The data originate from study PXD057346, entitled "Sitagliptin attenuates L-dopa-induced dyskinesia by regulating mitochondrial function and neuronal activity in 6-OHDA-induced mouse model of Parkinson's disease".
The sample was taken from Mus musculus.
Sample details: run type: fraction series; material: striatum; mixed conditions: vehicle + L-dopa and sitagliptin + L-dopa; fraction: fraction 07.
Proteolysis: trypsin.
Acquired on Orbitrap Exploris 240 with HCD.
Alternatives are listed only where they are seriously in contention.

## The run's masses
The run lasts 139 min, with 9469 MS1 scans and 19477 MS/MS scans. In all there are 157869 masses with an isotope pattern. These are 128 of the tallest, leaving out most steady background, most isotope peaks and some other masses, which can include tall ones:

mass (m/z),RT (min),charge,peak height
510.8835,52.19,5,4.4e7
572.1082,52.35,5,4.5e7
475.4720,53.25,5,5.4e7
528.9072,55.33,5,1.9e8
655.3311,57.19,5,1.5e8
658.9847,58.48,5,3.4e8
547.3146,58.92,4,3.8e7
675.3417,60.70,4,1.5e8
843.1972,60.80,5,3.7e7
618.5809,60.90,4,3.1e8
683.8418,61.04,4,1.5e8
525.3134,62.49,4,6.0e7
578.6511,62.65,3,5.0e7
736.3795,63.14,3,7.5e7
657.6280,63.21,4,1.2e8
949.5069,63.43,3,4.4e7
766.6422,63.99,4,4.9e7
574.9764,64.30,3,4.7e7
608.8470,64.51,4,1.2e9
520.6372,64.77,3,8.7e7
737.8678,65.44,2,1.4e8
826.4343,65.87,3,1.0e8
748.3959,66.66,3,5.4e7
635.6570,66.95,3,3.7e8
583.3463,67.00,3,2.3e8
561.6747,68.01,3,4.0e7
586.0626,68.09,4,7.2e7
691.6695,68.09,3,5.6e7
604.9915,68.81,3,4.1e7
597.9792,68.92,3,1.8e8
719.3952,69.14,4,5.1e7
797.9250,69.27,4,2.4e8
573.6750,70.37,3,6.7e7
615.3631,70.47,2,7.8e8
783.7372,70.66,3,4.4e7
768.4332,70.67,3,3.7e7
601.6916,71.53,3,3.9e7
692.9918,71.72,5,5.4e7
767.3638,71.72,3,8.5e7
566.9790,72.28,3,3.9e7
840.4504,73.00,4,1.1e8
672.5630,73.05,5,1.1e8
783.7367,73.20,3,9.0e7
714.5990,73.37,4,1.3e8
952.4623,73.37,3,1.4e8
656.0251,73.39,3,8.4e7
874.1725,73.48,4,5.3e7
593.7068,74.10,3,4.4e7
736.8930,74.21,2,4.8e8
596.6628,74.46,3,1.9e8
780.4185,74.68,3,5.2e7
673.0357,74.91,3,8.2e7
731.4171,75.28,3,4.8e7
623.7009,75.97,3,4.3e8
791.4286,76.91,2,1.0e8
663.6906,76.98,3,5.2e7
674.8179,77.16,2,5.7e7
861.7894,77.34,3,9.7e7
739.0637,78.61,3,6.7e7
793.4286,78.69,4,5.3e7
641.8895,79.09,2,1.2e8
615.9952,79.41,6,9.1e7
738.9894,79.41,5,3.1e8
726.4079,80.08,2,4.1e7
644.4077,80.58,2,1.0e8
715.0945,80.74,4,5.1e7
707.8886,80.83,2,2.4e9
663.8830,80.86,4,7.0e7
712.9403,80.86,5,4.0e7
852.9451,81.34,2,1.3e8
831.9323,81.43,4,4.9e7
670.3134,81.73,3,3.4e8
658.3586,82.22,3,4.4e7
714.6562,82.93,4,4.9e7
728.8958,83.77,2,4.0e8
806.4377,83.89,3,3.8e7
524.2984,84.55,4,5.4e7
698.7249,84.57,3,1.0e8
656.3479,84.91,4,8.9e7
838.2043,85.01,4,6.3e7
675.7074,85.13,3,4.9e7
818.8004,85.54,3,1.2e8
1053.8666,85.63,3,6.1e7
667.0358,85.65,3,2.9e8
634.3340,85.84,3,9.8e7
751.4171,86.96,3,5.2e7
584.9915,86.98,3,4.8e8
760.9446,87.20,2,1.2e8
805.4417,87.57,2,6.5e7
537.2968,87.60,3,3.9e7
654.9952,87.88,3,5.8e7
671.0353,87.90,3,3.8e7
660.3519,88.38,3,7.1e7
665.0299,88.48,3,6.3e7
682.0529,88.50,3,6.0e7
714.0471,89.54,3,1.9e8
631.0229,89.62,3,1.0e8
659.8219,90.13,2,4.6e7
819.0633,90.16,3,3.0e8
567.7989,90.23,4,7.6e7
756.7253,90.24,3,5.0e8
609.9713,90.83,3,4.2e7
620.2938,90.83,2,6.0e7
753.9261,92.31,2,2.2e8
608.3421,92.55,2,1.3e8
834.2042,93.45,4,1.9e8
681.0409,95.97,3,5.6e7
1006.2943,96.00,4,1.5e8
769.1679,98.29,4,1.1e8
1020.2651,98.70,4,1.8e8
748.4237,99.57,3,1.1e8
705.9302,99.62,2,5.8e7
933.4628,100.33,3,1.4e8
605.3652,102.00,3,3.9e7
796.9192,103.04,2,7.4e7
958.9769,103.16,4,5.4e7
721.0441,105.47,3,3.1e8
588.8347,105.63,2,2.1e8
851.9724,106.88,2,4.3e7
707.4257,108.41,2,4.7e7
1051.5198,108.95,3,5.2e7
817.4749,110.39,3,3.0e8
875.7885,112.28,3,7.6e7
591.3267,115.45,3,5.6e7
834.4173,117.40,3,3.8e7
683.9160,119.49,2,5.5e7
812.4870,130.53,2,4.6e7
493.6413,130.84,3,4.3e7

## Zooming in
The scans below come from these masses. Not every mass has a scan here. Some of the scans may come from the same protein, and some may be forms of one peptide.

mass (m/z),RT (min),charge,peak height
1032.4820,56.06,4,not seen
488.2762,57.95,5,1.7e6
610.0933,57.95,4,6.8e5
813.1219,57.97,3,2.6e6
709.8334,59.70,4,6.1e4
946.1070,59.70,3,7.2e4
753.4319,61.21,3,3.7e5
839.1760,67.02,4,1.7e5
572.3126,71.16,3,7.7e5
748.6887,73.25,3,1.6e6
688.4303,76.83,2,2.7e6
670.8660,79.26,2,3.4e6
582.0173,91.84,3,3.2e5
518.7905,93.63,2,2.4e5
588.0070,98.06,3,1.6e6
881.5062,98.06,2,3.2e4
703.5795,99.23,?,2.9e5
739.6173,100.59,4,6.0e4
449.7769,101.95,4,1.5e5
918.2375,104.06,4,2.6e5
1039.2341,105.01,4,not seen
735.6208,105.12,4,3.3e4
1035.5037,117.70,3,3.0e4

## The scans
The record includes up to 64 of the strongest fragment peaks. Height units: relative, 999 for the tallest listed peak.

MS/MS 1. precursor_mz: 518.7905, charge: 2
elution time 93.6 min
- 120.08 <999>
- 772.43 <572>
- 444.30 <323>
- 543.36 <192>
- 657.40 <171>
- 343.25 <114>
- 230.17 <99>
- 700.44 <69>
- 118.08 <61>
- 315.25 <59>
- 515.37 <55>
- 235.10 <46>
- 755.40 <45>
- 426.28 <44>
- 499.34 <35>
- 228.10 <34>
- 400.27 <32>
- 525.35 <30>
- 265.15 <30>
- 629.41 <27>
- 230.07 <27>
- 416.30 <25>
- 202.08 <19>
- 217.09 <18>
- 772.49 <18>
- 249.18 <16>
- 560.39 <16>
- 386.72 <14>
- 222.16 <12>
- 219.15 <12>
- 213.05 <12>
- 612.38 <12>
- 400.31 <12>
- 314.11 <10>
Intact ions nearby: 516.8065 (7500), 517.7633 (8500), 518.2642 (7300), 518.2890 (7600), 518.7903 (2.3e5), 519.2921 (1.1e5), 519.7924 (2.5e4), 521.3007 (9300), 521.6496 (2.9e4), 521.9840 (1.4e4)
Fragment assignments: 118.08 -> y1+, 120.08 -> immonium F, 202.08 -> internal-ND-CO, 230.07 -> internal-ND, 230.17 -> tag ion, 265.15 -> y2+, 315.25 -> a1+, 343.25 -> b1+, 416.30 -> a2+, 426.28 -> b2-H2O+, 444.30 -> b2+, 515.37 -> a3+, 525.35 -> b3-H2O+, 543.36 -> b3+, 629.41 -> a4+, 657.40 -> b4+, 755.40 -> b5-NH3+, 772.43 -> b5+
Candidate sequences: {"(+229.16)-LTVNDFV": "high, 99%"}

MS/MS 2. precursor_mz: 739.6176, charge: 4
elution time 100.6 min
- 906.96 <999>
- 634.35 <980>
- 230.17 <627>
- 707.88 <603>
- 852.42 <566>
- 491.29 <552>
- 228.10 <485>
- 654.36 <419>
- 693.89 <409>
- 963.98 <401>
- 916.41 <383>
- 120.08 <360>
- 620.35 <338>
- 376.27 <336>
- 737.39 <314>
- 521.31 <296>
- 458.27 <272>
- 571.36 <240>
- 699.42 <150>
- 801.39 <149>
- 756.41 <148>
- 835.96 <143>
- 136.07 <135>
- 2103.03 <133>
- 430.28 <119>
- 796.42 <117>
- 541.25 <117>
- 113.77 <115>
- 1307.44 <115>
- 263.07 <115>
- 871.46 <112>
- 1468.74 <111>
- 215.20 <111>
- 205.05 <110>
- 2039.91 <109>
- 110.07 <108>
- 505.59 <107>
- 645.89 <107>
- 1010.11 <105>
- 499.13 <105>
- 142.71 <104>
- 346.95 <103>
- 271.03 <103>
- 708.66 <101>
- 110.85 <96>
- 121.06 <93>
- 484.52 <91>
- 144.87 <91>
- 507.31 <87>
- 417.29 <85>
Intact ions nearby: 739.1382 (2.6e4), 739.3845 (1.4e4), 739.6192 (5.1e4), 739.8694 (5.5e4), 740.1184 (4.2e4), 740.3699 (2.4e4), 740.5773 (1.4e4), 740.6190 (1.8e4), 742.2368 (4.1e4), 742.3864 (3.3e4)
Fragment assignments: 120.08 -> immonium F, 136.07 -> immonium Y, 230.17 -> tag ion, 263.07 -> internal-DM(+15.99), 430.28 -> a2+, 458.27 -> b2+, 491.29 -> y2+, 521.31 -> b7++, 571.36 -> b3+, 634.35 -> b9++, 654.36 -> y3+, 699.42 -> b4+, 707.88 -> b10++, 737.39 -> y4-CH4SO+, 756.41 -> b11++, 801.39 -> y4+, 852.42 -> y5-CH4SO+, 906.96 -> b13++, 916.41 -> y5+, 963.98 -> b14++
Candidate sequences: {"(+229.16)-DLLQVSRPEFPWDNIDM(+15.99)YK(+229.16)D": "high, 99%"}

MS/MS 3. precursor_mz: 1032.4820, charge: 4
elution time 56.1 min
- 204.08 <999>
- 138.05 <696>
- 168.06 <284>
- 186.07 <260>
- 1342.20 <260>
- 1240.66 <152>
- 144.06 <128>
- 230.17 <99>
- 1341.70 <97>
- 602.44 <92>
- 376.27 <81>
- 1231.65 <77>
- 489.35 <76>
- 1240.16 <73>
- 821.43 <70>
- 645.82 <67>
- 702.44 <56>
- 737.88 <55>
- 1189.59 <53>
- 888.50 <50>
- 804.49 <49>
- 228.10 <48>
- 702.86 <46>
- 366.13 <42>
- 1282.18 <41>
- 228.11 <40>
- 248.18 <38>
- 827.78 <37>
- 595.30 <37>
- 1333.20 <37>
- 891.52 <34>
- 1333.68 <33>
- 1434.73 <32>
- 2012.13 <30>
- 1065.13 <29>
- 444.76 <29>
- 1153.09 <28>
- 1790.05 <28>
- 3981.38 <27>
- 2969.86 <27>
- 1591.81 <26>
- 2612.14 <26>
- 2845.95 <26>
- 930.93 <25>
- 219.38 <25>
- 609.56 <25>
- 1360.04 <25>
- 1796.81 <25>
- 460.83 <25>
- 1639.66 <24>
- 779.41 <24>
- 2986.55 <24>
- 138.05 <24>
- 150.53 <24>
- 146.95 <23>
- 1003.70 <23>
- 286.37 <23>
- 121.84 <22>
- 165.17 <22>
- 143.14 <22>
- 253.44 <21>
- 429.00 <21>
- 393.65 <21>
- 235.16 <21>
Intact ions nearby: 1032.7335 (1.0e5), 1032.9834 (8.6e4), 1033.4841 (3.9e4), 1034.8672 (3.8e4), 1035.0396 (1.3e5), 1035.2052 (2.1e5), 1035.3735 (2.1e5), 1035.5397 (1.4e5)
Fragment assignments: 138.05 -> HexNAc fragment oxonium, 144.06 -> HexNAc fragment oxonium, 168.06 -> HexNAc-2H2O oxonium, 186.07 -> HexNAc-H2O oxonium, 204.08 -> HexNAc oxonium, 230.17 -> tag ion, 366.13 -> HexHexNAc oxonium, 376.27 -> y1+, 444.76 -> b4++, 489.35 -> y2+, 595.30 -> b7++, 602.44 -> y3+, 645.82 -> b8++, 702.44 -> b2+, 737.88 -> b10++, 804.49 -> y5+, 888.50 -> b4+, 891.52 -> y6+, 930.93 -> b14-NH3++, 1189.59 -> b7+, 1240.16 -> Y0++, 1240.66 -> Y0++ isotope, 1341.70 -> Y1++, 1342.20 -> Y1++ isotope, 1591.81 -> y13+
Candidate sequences: {"(+229.16)-K(+229.16)DADEGDTLANSSDLLK(+229.16), glycosylated (about 1648 Da of glycan, composition uncertain)": "fairly high, 90%"}

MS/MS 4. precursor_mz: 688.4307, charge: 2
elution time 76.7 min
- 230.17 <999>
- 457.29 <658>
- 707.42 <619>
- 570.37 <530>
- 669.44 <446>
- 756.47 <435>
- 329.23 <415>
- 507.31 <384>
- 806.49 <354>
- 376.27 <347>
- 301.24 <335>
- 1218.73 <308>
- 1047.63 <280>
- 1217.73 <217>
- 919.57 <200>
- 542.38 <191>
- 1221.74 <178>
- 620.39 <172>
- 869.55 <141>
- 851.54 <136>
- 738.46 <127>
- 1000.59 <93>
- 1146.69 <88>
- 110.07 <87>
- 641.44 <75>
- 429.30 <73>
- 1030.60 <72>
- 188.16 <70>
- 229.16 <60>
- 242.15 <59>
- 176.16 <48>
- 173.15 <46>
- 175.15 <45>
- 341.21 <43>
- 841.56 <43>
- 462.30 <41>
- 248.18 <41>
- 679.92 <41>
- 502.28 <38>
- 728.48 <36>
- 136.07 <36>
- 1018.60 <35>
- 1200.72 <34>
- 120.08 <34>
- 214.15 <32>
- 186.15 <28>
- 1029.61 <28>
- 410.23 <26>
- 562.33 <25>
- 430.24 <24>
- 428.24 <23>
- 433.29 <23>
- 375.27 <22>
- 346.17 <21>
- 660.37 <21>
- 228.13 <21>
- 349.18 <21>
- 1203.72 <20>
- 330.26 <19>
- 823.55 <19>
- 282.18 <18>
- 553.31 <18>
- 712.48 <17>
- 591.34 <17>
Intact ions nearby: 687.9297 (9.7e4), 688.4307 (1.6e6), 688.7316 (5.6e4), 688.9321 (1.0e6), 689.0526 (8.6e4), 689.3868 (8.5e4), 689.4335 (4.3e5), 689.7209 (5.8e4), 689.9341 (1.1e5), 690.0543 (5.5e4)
Fragment assignments: 214.15 -> internal-QL-CO, 230.17 -> tag ion, 242.15 -> internal-QL, 301.24 -> a1+, 329.23 -> b1+, 341.21 -> internal-QLV, 376.27 -> y1+, 428.24 -> internal-QLVS, 429.30 -> a2+, 457.29 -> b2+, 507.31 -> y2+, 542.38 -> a3+, 570.37 -> b3+, 620.39 -> y3+, 641.44 -> a4+, 669.44 -> b4+, 679.92 -> p-NH3++, 707.42 -> y4+, 728.48 -> a5+, 738.46 -> b5-H2O+, 756.47 -> b5+, 806.49 -> y5+, 841.56 -> a6+, 851.54 -> b6-H2O+, 869.55 -> b6+, 919.57 -> y6+, 1000.59 -> b7+, 1029.61 -> y7-H2O+, 1030.60 -> y7-NH3+, 1047.63 -> y7+
Candidate sequences: {"(+229.16)-VQLVSIMK(+229.16)": "high, 99%"}

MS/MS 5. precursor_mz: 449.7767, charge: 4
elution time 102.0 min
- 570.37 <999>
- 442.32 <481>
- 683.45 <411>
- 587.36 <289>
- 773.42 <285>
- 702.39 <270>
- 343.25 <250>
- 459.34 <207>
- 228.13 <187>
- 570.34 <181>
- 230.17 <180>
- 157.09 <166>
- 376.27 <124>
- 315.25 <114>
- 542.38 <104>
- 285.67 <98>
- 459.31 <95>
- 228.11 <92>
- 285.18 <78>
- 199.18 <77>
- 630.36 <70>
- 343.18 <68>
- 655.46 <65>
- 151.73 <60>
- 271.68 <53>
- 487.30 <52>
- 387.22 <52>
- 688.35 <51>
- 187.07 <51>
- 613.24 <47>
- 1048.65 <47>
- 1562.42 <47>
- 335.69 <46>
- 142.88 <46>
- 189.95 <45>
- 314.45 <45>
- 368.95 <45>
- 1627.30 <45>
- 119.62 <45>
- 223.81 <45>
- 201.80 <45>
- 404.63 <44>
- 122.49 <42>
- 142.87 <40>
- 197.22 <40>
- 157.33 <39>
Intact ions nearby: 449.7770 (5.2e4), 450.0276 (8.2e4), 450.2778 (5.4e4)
Fragment assignments: 157.09 -> internal-GV, 187.07 -> internal-AD, 228.13 -> internal-VQ, 230.17 -> tag ion, 285.18 -> y3-H2O++, 285.67 -> y3-NH3++, 315.25 -> a1+, 343.18 -> y4-NH3++, 343.25 -> b1+, 376.27 -> y1+, 387.22 -> y5++, 442.32 -> b2+, 459.31 -> y2+, 542.38 -> a3+, 570.34 -> y3-NH3+, 570.37 -> b3+, 587.36 -> y3+, 655.46 -> a4+, 683.45 -> b4+, 702.39 -> y4+, 773.42 -> y5+
Candidate sequences: {"(+229.16)-IVQLLAGVADQT(-18.01)K(+229.16)": "fairly high, 90%"}

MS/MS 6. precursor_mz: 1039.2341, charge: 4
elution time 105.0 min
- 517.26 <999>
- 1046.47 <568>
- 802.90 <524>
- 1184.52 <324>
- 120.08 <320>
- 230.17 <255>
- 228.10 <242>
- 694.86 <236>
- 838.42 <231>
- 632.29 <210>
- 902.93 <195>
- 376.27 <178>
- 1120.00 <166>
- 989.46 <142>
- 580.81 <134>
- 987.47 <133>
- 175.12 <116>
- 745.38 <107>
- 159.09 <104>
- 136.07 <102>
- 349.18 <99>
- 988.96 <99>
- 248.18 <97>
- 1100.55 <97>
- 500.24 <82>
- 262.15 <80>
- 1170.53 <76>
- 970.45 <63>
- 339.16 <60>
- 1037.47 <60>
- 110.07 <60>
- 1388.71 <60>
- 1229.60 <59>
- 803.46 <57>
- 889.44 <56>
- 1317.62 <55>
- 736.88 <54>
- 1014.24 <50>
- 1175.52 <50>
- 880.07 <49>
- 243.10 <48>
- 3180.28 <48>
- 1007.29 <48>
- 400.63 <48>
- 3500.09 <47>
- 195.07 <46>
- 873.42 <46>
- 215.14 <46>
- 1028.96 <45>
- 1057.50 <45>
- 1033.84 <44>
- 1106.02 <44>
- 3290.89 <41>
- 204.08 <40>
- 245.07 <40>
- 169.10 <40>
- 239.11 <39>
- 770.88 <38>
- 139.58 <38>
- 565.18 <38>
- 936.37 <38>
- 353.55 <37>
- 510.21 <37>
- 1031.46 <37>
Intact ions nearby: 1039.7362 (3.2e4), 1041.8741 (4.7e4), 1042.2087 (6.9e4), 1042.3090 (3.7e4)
Fragment assignments: 120.08 -> immonium F, 169.10 -> internal-AP, 175.12 -> y1+, 230.17 -> tag ion, 243.10 -> internal-NQ, 262.15 -> y2+, 349.18 -> y3+, 500.24 -> y5-NH3+, 517.26 -> y5+, 580.81 -> b9++, 632.29 -> y6+, 694.86 -> b11++, 745.38 -> y7+, 802.90 -> b13++, 838.42 -> b14++, 873.42 -> y8+, 902.93 -> b15++, 970.45 -> y9-NH3+, 987.47 -> y9+, 988.96 -> b17++, 989.46 -> b17++ isotope, 1037.47 -> b18-H2O++, 1046.47 -> b18++, 1100.55 -> y10+, 1120.00 -> b19++, 1175.52 -> b20-H2O++, 1184.52 -> b20++, 1229.60 -> y11+, 1388.71 -> b11+
Candidate sequences: {"(+229.16)-GFLRAPSSDLDTDAEGDDFELLDQSELNQLDPASSR via the M+1 peak": "fairly high, 95%"}

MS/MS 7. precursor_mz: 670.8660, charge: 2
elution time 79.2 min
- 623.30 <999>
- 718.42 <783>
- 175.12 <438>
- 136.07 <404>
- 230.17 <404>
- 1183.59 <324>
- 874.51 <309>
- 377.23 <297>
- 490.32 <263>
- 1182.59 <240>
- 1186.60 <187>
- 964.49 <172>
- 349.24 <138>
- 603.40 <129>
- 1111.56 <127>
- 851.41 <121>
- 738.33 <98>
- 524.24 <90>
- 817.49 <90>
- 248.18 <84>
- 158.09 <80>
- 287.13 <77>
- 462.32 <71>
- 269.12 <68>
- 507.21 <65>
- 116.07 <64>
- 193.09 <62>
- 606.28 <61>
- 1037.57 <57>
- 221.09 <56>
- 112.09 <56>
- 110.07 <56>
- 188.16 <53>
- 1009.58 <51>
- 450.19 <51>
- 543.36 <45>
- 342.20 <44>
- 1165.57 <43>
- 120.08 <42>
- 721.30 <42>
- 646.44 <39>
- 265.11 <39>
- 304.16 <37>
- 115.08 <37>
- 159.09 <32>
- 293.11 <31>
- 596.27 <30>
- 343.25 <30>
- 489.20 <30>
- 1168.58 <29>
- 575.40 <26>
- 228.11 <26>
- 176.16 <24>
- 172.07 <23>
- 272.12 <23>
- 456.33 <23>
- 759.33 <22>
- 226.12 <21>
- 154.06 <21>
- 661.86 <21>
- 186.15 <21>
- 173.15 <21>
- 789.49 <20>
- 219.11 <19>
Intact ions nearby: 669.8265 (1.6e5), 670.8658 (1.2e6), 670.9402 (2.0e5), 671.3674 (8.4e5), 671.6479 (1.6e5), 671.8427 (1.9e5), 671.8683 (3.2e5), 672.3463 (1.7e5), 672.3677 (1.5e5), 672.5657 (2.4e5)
Fragment assignments: 112.09 -> immonium R-NH3, 120.08 -> immonium F, 136.07 -> immonium Y, 158.09 -> y1-NH3+, 175.12 -> y1+, 193.09 -> internal-GY-CO, 221.09 -> internal-GY, 230.17 -> tag ion, 265.11 -> internal-YE-CO, 272.12 -> internal-DVG, 287.13 -> y2-NH3+, 293.11 -> internal-YE, 304.16 -> y2+, 342.20 -> internal-IID, 349.24 -> a1+, 377.23 -> b1+, 450.19 -> y3-NH3+, 462.32 -> a2+, 490.32 -> b2+, 507.21 -> y4-NH3+, 524.24 -> y4+, 575.40 -> a3+, 603.40 -> b3+, 606.28 -> y5-NH3+, 623.30 -> y5+, 661.86 -> p-H2O++, 718.42 -> b4+, 721.30 -> y6-NH3+, 738.33 -> y6+, 789.49 -> a5+, 817.49 -> b5+, 851.41 -> y7+, 874.51 -> b6+, 964.49 -> y8+, 1009.58 -> a7+, 1037.57 -> b7+
Candidate sequences: {"(+229.16)-FIIDVGYER": "high, 99%"}

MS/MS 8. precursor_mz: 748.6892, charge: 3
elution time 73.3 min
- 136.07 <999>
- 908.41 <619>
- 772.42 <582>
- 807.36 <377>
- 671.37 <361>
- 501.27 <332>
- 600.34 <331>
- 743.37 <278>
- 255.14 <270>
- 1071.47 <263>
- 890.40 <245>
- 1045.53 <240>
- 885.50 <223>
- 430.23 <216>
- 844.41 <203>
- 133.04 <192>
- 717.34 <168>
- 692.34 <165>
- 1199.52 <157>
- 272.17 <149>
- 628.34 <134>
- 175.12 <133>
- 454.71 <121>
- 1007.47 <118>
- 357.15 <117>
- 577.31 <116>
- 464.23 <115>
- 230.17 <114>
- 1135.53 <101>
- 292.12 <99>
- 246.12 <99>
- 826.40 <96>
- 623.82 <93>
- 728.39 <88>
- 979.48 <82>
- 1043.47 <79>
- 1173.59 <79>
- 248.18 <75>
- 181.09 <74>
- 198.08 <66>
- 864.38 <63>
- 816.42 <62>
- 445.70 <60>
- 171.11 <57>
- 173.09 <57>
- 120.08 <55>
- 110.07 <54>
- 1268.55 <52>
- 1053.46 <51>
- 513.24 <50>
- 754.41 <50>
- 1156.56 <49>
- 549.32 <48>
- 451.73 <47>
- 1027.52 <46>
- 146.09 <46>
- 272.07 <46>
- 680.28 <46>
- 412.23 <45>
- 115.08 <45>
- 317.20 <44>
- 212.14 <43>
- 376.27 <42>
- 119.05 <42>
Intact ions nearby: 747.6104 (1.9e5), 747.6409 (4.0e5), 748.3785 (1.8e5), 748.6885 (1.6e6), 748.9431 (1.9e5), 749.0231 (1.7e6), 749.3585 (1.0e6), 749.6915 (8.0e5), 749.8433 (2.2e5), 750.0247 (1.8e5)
Fragment assignments: 133.04 -> immonium C(cam), 136.07 -> immonium Y, 171.11 -> internal-AV, 173.09 -> internal-TA, 175.12 -> y1+, 230.17 -> tag ion, 255.14 -> y2-NH3+, 272.17 -> y2+, 292.12 -> internal-YQ, 317.20 -> b1+, 412.23 -> y4-H2O+, 430.23 -> y4+, 464.23 -> b2+, 501.27 -> y5+, 549.32 -> a3+, 577.31 -> b3+, 600.34 -> y6+, 628.34 -> b4-CH4SO+, 671.37 -> y7+, 692.34 -> b4+, 743.37 -> b5-CH4SO+, 754.41 -> y8-H2O+, 772.42 -> y8+, 807.36 -> b5+, 844.41 -> b6-CH4SO+, 885.50 -> y9+, 890.40 -> b6-H2O+, 908.41 -> b6+, 1007.47 -> b7-CH4SO+, 1027.52 -> y10-H2O+, 1043.47 -> a7+, 1045.53 -> y10+, 1053.46 -> b7-H2O+, 1071.47 -> b7+, 1135.53 -> b8-CH4SO+, 1156.56 -> y11-NH3+, 1173.59 -> y11+, 1199.52 -> b8+
Candidate sequences: {"(+229.16)-SM(+15.99)IDDTYQC(+57.02)LTAVAGTPR": "high, 99%"}

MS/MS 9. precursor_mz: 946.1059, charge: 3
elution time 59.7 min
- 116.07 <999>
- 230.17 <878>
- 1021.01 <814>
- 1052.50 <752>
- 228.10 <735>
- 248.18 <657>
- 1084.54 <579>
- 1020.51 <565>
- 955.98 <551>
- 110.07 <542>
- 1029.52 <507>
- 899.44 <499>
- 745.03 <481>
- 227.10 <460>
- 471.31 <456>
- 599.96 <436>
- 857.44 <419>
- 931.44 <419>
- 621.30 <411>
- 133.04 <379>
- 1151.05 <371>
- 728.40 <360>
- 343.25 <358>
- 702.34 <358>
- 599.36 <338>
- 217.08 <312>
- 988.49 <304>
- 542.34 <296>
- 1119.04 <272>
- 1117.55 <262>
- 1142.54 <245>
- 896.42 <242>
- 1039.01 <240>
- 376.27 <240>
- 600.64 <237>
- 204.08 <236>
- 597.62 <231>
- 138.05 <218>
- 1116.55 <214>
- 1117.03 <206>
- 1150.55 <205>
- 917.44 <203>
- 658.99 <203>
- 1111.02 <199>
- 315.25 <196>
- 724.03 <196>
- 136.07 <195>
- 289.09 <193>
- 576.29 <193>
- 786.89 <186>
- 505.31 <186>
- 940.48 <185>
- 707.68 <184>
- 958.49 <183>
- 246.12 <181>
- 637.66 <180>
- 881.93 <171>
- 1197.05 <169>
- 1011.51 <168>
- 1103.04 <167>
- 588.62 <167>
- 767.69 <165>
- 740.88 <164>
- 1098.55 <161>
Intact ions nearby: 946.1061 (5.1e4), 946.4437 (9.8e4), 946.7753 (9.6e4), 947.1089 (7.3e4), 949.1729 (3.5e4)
Fragment assignments: 110.07 -> immonium H, 116.07 -> y1+, 133.04 -> immonium C(cam), 136.07 -> immonium Y, 227.10 -> y2-H2O+, 230.17 -> tag ion, 315.25 -> a1+, 343.25 -> b1+, 471.31 -> b2+, 542.34 -> b3+, 599.36 -> b4+, 728.40 -> b5+, 786.89 -> b12++, 857.44 -> b6+, 931.44 -> b15++, 940.48 -> b7-H2O+, 958.49 -> b7+, 1011.51 -> b8-H2O+, 1029.52 -> b8+, 1052.50 -> b17++, 1098.55 -> b9-H2O+, 1116.55 -> b9+, 1117.55 -> b9+ isotope
Candidate sequences: {"(+229.16)-LQAGEETASHYRM(+15.99)AALEQC(+57.02)LSEP": "high, 99%"}

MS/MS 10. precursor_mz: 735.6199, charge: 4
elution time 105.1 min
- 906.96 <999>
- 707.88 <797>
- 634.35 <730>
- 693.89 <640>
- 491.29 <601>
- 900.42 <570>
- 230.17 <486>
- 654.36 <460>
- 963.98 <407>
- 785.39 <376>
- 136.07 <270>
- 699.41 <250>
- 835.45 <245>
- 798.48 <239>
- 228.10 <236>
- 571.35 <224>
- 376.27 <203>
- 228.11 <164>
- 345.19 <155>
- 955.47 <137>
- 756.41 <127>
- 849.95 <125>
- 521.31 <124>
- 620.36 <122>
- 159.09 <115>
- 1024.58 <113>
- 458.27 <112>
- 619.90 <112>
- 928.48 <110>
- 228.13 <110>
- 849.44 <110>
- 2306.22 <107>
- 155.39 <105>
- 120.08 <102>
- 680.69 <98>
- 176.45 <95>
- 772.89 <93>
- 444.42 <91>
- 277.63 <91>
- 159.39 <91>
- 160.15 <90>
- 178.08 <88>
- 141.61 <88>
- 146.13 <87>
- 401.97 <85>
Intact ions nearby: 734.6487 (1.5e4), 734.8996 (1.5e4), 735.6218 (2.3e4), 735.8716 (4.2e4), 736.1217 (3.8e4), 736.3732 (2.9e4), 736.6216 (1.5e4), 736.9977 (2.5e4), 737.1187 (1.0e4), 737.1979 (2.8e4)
Against scan 2, the neutral mass is about 15.99 Da lighter. Shared peaks include that scan's b7++, b9++, b10++, b11++, b13++, b14++, y2+ and y3+. Shifted by that mass: that scan's y4+ to 785.39, y5+ to 900.42.
Fragment assignments: 120.08 -> immonium F, 136.07 -> immonium Y, 159.09 -> immonium W, 228.13 -> internal-QV, 230.17 -> tag ion, 345.19 -> b1+, 458.27 -> b2+, 491.29 -> y2+, 521.31 -> b7++, 571.35 -> b3+, 634.35 -> b9++, 654.36 -> y3+, 699.41 -> b4+, 707.88 -> b10++, 756.41 -> b11++, 785.39 -> y4+, 798.48 -> b5+, 849.44 -> b12++, 849.95 -> b12++ isotope, 900.42 -> y5+, 906.96 -> b13++, 955.47 -> b14-NH3++, 963.98 -> b14++, 1024.58 -> b7-NH3+
Candidate sequences: {"(+229.16)-DLLQVSRPEFPWDNIDMYK(+229.16)D": "high, 99%"}

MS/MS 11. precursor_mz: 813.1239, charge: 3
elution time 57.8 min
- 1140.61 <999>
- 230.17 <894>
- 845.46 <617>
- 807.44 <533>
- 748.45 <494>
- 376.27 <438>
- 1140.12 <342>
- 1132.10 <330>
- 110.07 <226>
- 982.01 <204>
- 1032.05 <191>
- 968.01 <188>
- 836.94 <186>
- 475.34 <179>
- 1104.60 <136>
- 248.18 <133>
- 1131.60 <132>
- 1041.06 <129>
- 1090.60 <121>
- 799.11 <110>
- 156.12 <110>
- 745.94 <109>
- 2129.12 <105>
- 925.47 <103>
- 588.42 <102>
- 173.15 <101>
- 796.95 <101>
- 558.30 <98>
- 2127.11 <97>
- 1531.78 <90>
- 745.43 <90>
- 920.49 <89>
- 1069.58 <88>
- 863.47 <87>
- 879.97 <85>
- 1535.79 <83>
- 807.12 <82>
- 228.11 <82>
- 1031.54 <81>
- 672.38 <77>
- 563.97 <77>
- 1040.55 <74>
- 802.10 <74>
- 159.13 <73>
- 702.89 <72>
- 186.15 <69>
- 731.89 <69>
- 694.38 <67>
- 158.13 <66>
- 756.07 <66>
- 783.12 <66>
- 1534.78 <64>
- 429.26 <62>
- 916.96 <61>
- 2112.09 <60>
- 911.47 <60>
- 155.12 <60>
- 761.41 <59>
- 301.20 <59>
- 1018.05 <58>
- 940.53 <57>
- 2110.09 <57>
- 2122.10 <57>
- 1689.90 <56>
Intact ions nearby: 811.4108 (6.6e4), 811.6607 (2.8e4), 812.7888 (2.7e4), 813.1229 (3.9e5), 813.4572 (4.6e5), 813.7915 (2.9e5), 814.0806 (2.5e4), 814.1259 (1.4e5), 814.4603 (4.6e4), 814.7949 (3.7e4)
Fragment assignments: 230.17 -> tag ion, 301.20 -> b1+, 376.27 -> y1+, 429.26 -> b3+, 475.34 -> y2+, 558.30 -> b4+, 588.42 -> y3+, 694.38 -> b9-NH3++, 702.89 -> b9++, 748.45 -> y4+, 807.12 -> p-H2O+++, 807.44 -> p-NH3+++, 836.94 -> b12-NH3++, 845.46 -> b12++, 863.47 -> y5+, 916.96 -> b13-NH3++, 920.49 -> y6+, 925.47 -> b13++, 940.53 -> y12++, 982.01 -> b14++, 1031.54 -> b15++, 1032.05 -> y14-NH3++, 1090.60 -> y8+, 1689.90 -> b12+
Candidate sequences: {"(+229.16)-AGAEREFK(+229.16)GLGDC(+57.02)LVK(+229.16)": "high, 99%"}

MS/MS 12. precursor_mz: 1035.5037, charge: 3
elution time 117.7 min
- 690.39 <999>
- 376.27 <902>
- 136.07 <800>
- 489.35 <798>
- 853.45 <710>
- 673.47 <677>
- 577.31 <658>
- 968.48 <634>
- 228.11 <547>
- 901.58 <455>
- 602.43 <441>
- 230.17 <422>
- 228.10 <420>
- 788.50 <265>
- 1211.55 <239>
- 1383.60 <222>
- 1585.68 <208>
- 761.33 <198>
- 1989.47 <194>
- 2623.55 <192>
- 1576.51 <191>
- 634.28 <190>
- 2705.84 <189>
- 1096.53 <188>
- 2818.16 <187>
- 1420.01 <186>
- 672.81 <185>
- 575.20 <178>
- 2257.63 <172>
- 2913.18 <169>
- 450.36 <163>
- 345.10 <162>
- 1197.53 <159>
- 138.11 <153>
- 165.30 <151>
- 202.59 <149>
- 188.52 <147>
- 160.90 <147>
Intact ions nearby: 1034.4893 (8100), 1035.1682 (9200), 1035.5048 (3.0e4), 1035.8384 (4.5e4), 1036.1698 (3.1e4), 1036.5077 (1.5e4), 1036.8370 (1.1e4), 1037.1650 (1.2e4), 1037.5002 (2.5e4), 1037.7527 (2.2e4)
Fragment assignments: none
Candidate sequences: unidentified

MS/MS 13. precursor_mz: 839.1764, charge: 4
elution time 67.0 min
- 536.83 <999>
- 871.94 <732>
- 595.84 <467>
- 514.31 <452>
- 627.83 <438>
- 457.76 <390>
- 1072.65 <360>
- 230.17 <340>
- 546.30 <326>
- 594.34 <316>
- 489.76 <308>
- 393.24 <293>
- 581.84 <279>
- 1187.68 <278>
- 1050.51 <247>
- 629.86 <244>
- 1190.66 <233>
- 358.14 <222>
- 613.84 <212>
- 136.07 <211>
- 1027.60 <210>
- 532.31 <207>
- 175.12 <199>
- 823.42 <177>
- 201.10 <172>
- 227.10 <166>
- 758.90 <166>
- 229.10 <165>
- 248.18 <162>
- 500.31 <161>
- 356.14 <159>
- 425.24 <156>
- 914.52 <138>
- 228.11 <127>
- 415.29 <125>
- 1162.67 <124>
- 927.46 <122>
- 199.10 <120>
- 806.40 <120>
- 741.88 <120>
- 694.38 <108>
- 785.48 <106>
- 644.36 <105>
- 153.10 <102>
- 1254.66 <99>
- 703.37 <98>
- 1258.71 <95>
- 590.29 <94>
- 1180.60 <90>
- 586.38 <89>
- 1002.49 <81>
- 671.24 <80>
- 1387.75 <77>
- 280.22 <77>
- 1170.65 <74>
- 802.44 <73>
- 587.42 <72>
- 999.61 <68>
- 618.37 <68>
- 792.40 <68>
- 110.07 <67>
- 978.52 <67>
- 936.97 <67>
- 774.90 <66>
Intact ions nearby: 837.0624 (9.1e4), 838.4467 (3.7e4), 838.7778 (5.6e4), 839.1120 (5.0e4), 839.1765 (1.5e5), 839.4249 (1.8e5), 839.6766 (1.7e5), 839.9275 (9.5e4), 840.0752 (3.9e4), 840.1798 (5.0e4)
Fragment assignments: 136.07 -> immonium Y, 175.12 -> y1+, 199.10 -> internal-EP-CO, 201.10 -> internal-PM-CO, 227.10 -> internal-EP, 229.10 -> internal-PM, 230.17 -> tag ion, 356.14 -> internal-EPE, 358.14 -> internal-PME, 415.29 -> y5++, 425.24 -> b3++, 489.76 -> b4++, 536.83 -> y8++, 546.30 -> b5++, 586.38 -> y3-NH3+, 587.42 -> b1+, 594.34 -> y9++, 627.83 -> b6++, 629.86 -> y10++, 671.24 -> internal-PEEEAN(+0.98), 694.38 -> y11++, 741.88 -> b8++, 758.90 -> y12++, 785.48 -> b3-CH4SO+, 806.40 -> b9++, 823.42 -> y13++, 871.94 -> y14++, 914.52 -> b4-CH4SO+, 927.46 -> y15-H2O++, 978.52 -> b4+, 1027.60 -> b5-CH4SO+, 1050.51 -> y17++, 1072.65 -> y8+, 1170.65 -> y9-NH3+, 1187.68 -> y9+, 1190.66 -> b6-CH4SO+, 1254.66 -> b6+, 1258.71 -> y10+, 1387.75 -> y11+
Candidate sequences: {"(+229.16)-K(+229.16)M(+15.99)DELYPMEPEEEAN(+0.98)GGEILAK(+229.16)R": "high, 99%"}

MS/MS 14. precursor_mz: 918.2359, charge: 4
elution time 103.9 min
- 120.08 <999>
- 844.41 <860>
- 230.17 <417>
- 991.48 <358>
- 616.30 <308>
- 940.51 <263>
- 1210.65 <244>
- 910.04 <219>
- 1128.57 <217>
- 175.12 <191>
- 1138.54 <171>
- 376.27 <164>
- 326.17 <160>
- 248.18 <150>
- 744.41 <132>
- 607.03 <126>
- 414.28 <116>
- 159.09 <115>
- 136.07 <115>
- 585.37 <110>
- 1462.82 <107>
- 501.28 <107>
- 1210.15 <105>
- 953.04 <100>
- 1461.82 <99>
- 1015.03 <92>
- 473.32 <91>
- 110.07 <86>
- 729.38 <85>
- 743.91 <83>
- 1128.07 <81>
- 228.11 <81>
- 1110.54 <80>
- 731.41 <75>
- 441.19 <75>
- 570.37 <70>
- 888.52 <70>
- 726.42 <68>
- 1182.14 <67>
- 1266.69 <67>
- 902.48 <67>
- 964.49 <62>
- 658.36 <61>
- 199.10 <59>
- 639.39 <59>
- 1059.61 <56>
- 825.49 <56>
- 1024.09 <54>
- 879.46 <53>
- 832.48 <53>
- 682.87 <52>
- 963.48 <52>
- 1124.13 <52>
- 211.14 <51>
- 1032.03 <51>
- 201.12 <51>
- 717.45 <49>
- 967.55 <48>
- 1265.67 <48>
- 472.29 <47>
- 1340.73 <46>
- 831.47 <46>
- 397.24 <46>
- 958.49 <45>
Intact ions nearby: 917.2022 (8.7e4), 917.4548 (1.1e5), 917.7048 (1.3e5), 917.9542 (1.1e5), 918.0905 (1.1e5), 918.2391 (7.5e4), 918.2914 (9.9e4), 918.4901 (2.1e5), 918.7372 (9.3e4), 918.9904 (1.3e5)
Fragment assignments: 120.08 -> immonium F, 136.07 -> immonium Y, 159.09 -> immonium W, 175.12 -> y1+, 199.10 -> internal-PT, 211.14 -> internal-PI, 230.17 -> tag ion, 501.28 -> b3+, 607.03 -> y11+++, 616.30 -> b4+, 729.38 -> b5+, 731.41 -> y10++, 844.41 -> b6+, 910.04 -> y11++, 963.48 -> a7+, 964.49 -> a7+ isotope, 967.55 -> y12++, 991.48 -> b7+, 1024.09 -> y13++, 1059.61 -> y14++, 1110.54 -> a8+, 1124.13 -> y15++, 1138.54 -> b8+, 1210.15 -> y17++, 1210.65 -> y17++ isotope, 1266.69 -> y18++, 1461.82 -> y10+, 1462.82 -> y10+ isotope
Candidate sequences: {"(+229.16)-GVDDLDFFIGDEAIDK(+229.16)PTYATK(+229.16)WPIR": "high, 99%"}

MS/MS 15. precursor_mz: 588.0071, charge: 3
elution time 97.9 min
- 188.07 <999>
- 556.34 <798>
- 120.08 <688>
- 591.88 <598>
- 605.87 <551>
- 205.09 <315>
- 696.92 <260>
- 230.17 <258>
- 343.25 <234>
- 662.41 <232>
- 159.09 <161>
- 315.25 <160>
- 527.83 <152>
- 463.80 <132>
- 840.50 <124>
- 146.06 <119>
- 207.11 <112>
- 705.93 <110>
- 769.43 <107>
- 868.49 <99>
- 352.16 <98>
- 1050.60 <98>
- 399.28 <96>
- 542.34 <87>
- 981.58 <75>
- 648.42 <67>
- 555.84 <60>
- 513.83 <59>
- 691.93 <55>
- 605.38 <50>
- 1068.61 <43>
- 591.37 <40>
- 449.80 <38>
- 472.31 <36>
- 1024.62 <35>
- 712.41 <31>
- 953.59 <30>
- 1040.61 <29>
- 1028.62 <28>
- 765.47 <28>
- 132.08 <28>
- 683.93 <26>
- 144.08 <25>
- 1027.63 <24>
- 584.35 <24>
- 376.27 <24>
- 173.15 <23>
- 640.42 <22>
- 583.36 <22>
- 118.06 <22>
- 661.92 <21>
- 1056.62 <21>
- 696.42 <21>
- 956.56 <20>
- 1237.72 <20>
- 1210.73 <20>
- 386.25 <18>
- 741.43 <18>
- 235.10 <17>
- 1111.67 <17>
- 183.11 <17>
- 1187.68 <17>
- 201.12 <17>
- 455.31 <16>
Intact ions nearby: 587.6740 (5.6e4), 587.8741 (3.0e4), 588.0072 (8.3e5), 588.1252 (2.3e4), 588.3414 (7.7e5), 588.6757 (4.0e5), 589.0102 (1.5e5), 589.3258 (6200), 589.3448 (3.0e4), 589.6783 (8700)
Fragment assignments: 120.08 -> immonium F, 159.09 -> immonium W, 183.11 -> internal-LS-H2O, 201.12 -> internal-LS, 205.09 -> y1+, 207.11 -> internal-SF-CO, 230.17 -> tag ion, 235.10 -> internal-SF, 315.25 -> a1+, 343.25 -> b1+, 352.16 -> y2+, 399.28 -> b3++, 455.31 -> internal-PK(+229.16), 463.80 -> b4++, 527.83 -> b5++, 556.34 -> b6++, 584.35 -> internal-PK(+229.16)E, 605.87 -> b7++, 662.41 -> b8++, 696.92 -> b9-H2O++, 705.93 -> b9++, 712.41 -> internal-PK(+229.16)EQ, 769.43 -> internal-PK(+229.16)EQG, 868.49 -> internal-PK(+229.16)EQGV, 1111.67 -> b6+, 1210.73 -> b7+
Candidate sequences: {"(+229.16)-IPK(+229.16)EQGVLSFW": "high, 99%"}

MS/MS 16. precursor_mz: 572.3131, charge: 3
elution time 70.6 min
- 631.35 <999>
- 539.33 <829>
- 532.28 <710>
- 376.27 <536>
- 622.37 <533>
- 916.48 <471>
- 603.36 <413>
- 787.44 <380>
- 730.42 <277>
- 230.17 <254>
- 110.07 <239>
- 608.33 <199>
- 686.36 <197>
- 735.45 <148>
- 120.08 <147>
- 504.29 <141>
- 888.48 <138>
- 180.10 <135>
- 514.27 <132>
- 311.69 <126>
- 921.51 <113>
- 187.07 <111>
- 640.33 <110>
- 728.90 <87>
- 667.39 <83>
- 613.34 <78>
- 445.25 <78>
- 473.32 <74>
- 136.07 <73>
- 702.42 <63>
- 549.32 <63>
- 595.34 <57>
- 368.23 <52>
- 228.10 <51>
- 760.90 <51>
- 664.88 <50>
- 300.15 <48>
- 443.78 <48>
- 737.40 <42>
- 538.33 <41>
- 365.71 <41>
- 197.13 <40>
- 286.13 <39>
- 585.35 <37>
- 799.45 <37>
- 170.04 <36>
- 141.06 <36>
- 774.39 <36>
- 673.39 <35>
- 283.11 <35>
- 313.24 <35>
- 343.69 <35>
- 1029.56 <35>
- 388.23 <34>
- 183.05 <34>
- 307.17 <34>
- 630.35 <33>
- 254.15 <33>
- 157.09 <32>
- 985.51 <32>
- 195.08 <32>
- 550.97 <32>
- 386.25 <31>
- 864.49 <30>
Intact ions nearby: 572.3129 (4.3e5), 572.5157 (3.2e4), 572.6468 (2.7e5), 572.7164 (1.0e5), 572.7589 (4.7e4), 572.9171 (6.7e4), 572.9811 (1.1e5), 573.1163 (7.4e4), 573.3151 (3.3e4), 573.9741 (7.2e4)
Fragment assignments: 136.07 -> immonium Y, 157.09 -> internal-VG, 187.07 -> internal-GE, 230.17 -> tag ion, 286.13 -> internal-VGE, 300.15 -> internal-GEL, 311.69 -> y3-CH4SO++, 343.69 -> y3++, 376.27 -> y1+, 388.23 -> b2+, 445.25 -> b3+, 504.29 -> a4+, 514.27 -> b4-H2O+, 532.28 -> b4+, 539.33 -> y2+, 603.36 -> a5+, 613.34 -> b5-H2O+, 622.37 -> y3-CH4SO+, 631.35 -> b5+, 686.36 -> y3+, 702.42 -> a6+, 730.42 -> b6+, 735.45 -> y4-CH4SO+, 787.44 -> b7+, 799.45 -> y4+, 864.49 -> y5-CH4SO+, 888.48 -> a8+, 916.48 -> b8+, 921.51 -> y6-CH4SO+, 985.51 -> y6+, 1029.56 -> b9+
Candidate sequences: {"(+229.16)-GTGSVVGELM(+15.99)YK(+229.16)": "high, 99%"}

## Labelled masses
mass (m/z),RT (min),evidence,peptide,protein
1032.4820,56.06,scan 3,"(+229.16)-K(+229.16)DADEGDTLANSSDLLK(+229.16), glycosylated (about 1648 Da of glycan, composition uncertain)",Penk
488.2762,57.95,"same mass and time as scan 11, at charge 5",(+229.16)-AGAEREFK(+229.16)GLGDC(+57.02)LVK(+229.16),Slc25a5
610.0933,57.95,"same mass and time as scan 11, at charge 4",(+229.16)-AGAEREFK(+229.16)GLGDC(+57.02)LVK(+229.16),Slc25a5
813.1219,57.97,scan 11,(+229.16)-AGAEREFK(+229.16)GLGDC(+57.02)LVK(+229.16),Slc25a5
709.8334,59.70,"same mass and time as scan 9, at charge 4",(+229.16)-LQAGEETASHYRM(+15.99)AALEQC(+57.02)LSEP,Ncdn
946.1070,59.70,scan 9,(+229.16)-LQAGEETASHYRM(+15.99)AALEQC(+57.02)LSEP,Ncdn
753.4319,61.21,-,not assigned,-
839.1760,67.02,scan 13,(+229.16)-K(+229.16)M(+15.99)DELYPMEPEEEAN(+0.98)GGEILAK(+229.16)R,Penk
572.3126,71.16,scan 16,(+229.16)-GTGSVVGELM(+15.99)YK(+229.16),Slc25a12
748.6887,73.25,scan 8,(+229.16)-SM(+15.99)IDDTYQC(+57.02)LTAVAGTPR,Ncdn
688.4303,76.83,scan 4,(+229.16)-VQLVSIMK(+229.16),Ncdn
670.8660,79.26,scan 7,(+229.16)-FIIDVGYER,Actr3b
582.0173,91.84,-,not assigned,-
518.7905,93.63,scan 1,(+229.16)-LTVNDFV,Slc25a12 (or a close relative)
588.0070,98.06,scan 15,(+229.16)-IPK(+229.16)EQGVLSFW,Slc25a5
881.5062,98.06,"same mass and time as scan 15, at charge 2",(+229.16)-IPK(+229.16)EQGVLSFW,Slc25a5
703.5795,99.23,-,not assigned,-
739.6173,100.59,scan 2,(+229.16)-DLLQVSRPEFPWDNIDM(+15.99)YK(+229.16)D,Penk
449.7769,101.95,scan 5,(+229.16)-IVQLLAGVADQT(-18.01)K(+229.16),Slc25a12
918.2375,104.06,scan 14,(+229.16)-GVDDLDFFIGDEAIDK(+229.16)PTYATK(+229.16)WPIR,Actr3b
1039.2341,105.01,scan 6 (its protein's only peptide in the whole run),(+229.16)-GFLRAPSSDLDTDAEGDDFELLDQSELNQLDPASSR via the M+1 peak,Retreg3 (rests on one peptide)
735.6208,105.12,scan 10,(+229.16)-DLLQVSRPEFPWDNIDMYK(+229.16)D,Penk
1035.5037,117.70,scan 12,not assigned,-

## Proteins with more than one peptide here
- Scans 1, 5 and 16: 3 peptides of Electrogenic aspartate/glutamate antiporter SLC25A12, mitochondrial (Slc25a12, Q8BH59). These scans cover residues 56-68, 359-370 and 407-413 of its 677 residues. 1 of the peptides could also come from a close relative.
- Scans 2, 3, 10 and 13: 3 peptides of Proenkephalin-A (Penk, P22005). These scans cover residues 67-86, 113-135 and 142-158 of its 268 residues.
- Scans 4, 8 and 9: 3 peptides of Neurochondrin (Ncdn, Q9Z0E0). These scans cover residues 150-167, 362-369 and 707-729 of its 729 residues.
- Scans 7 and 14: 2 peptides of Actin-related protein 3B (Actr3b, Q641P0). These scans cover residues 54-79 and 267-275 of its 418 residues.
- Scans 11 and 15: 2 peptides of ADP/ATP translocase 2 (Slc25a5, P51881). These scans cover residues 61-71 and 148-163 of its 298 residues.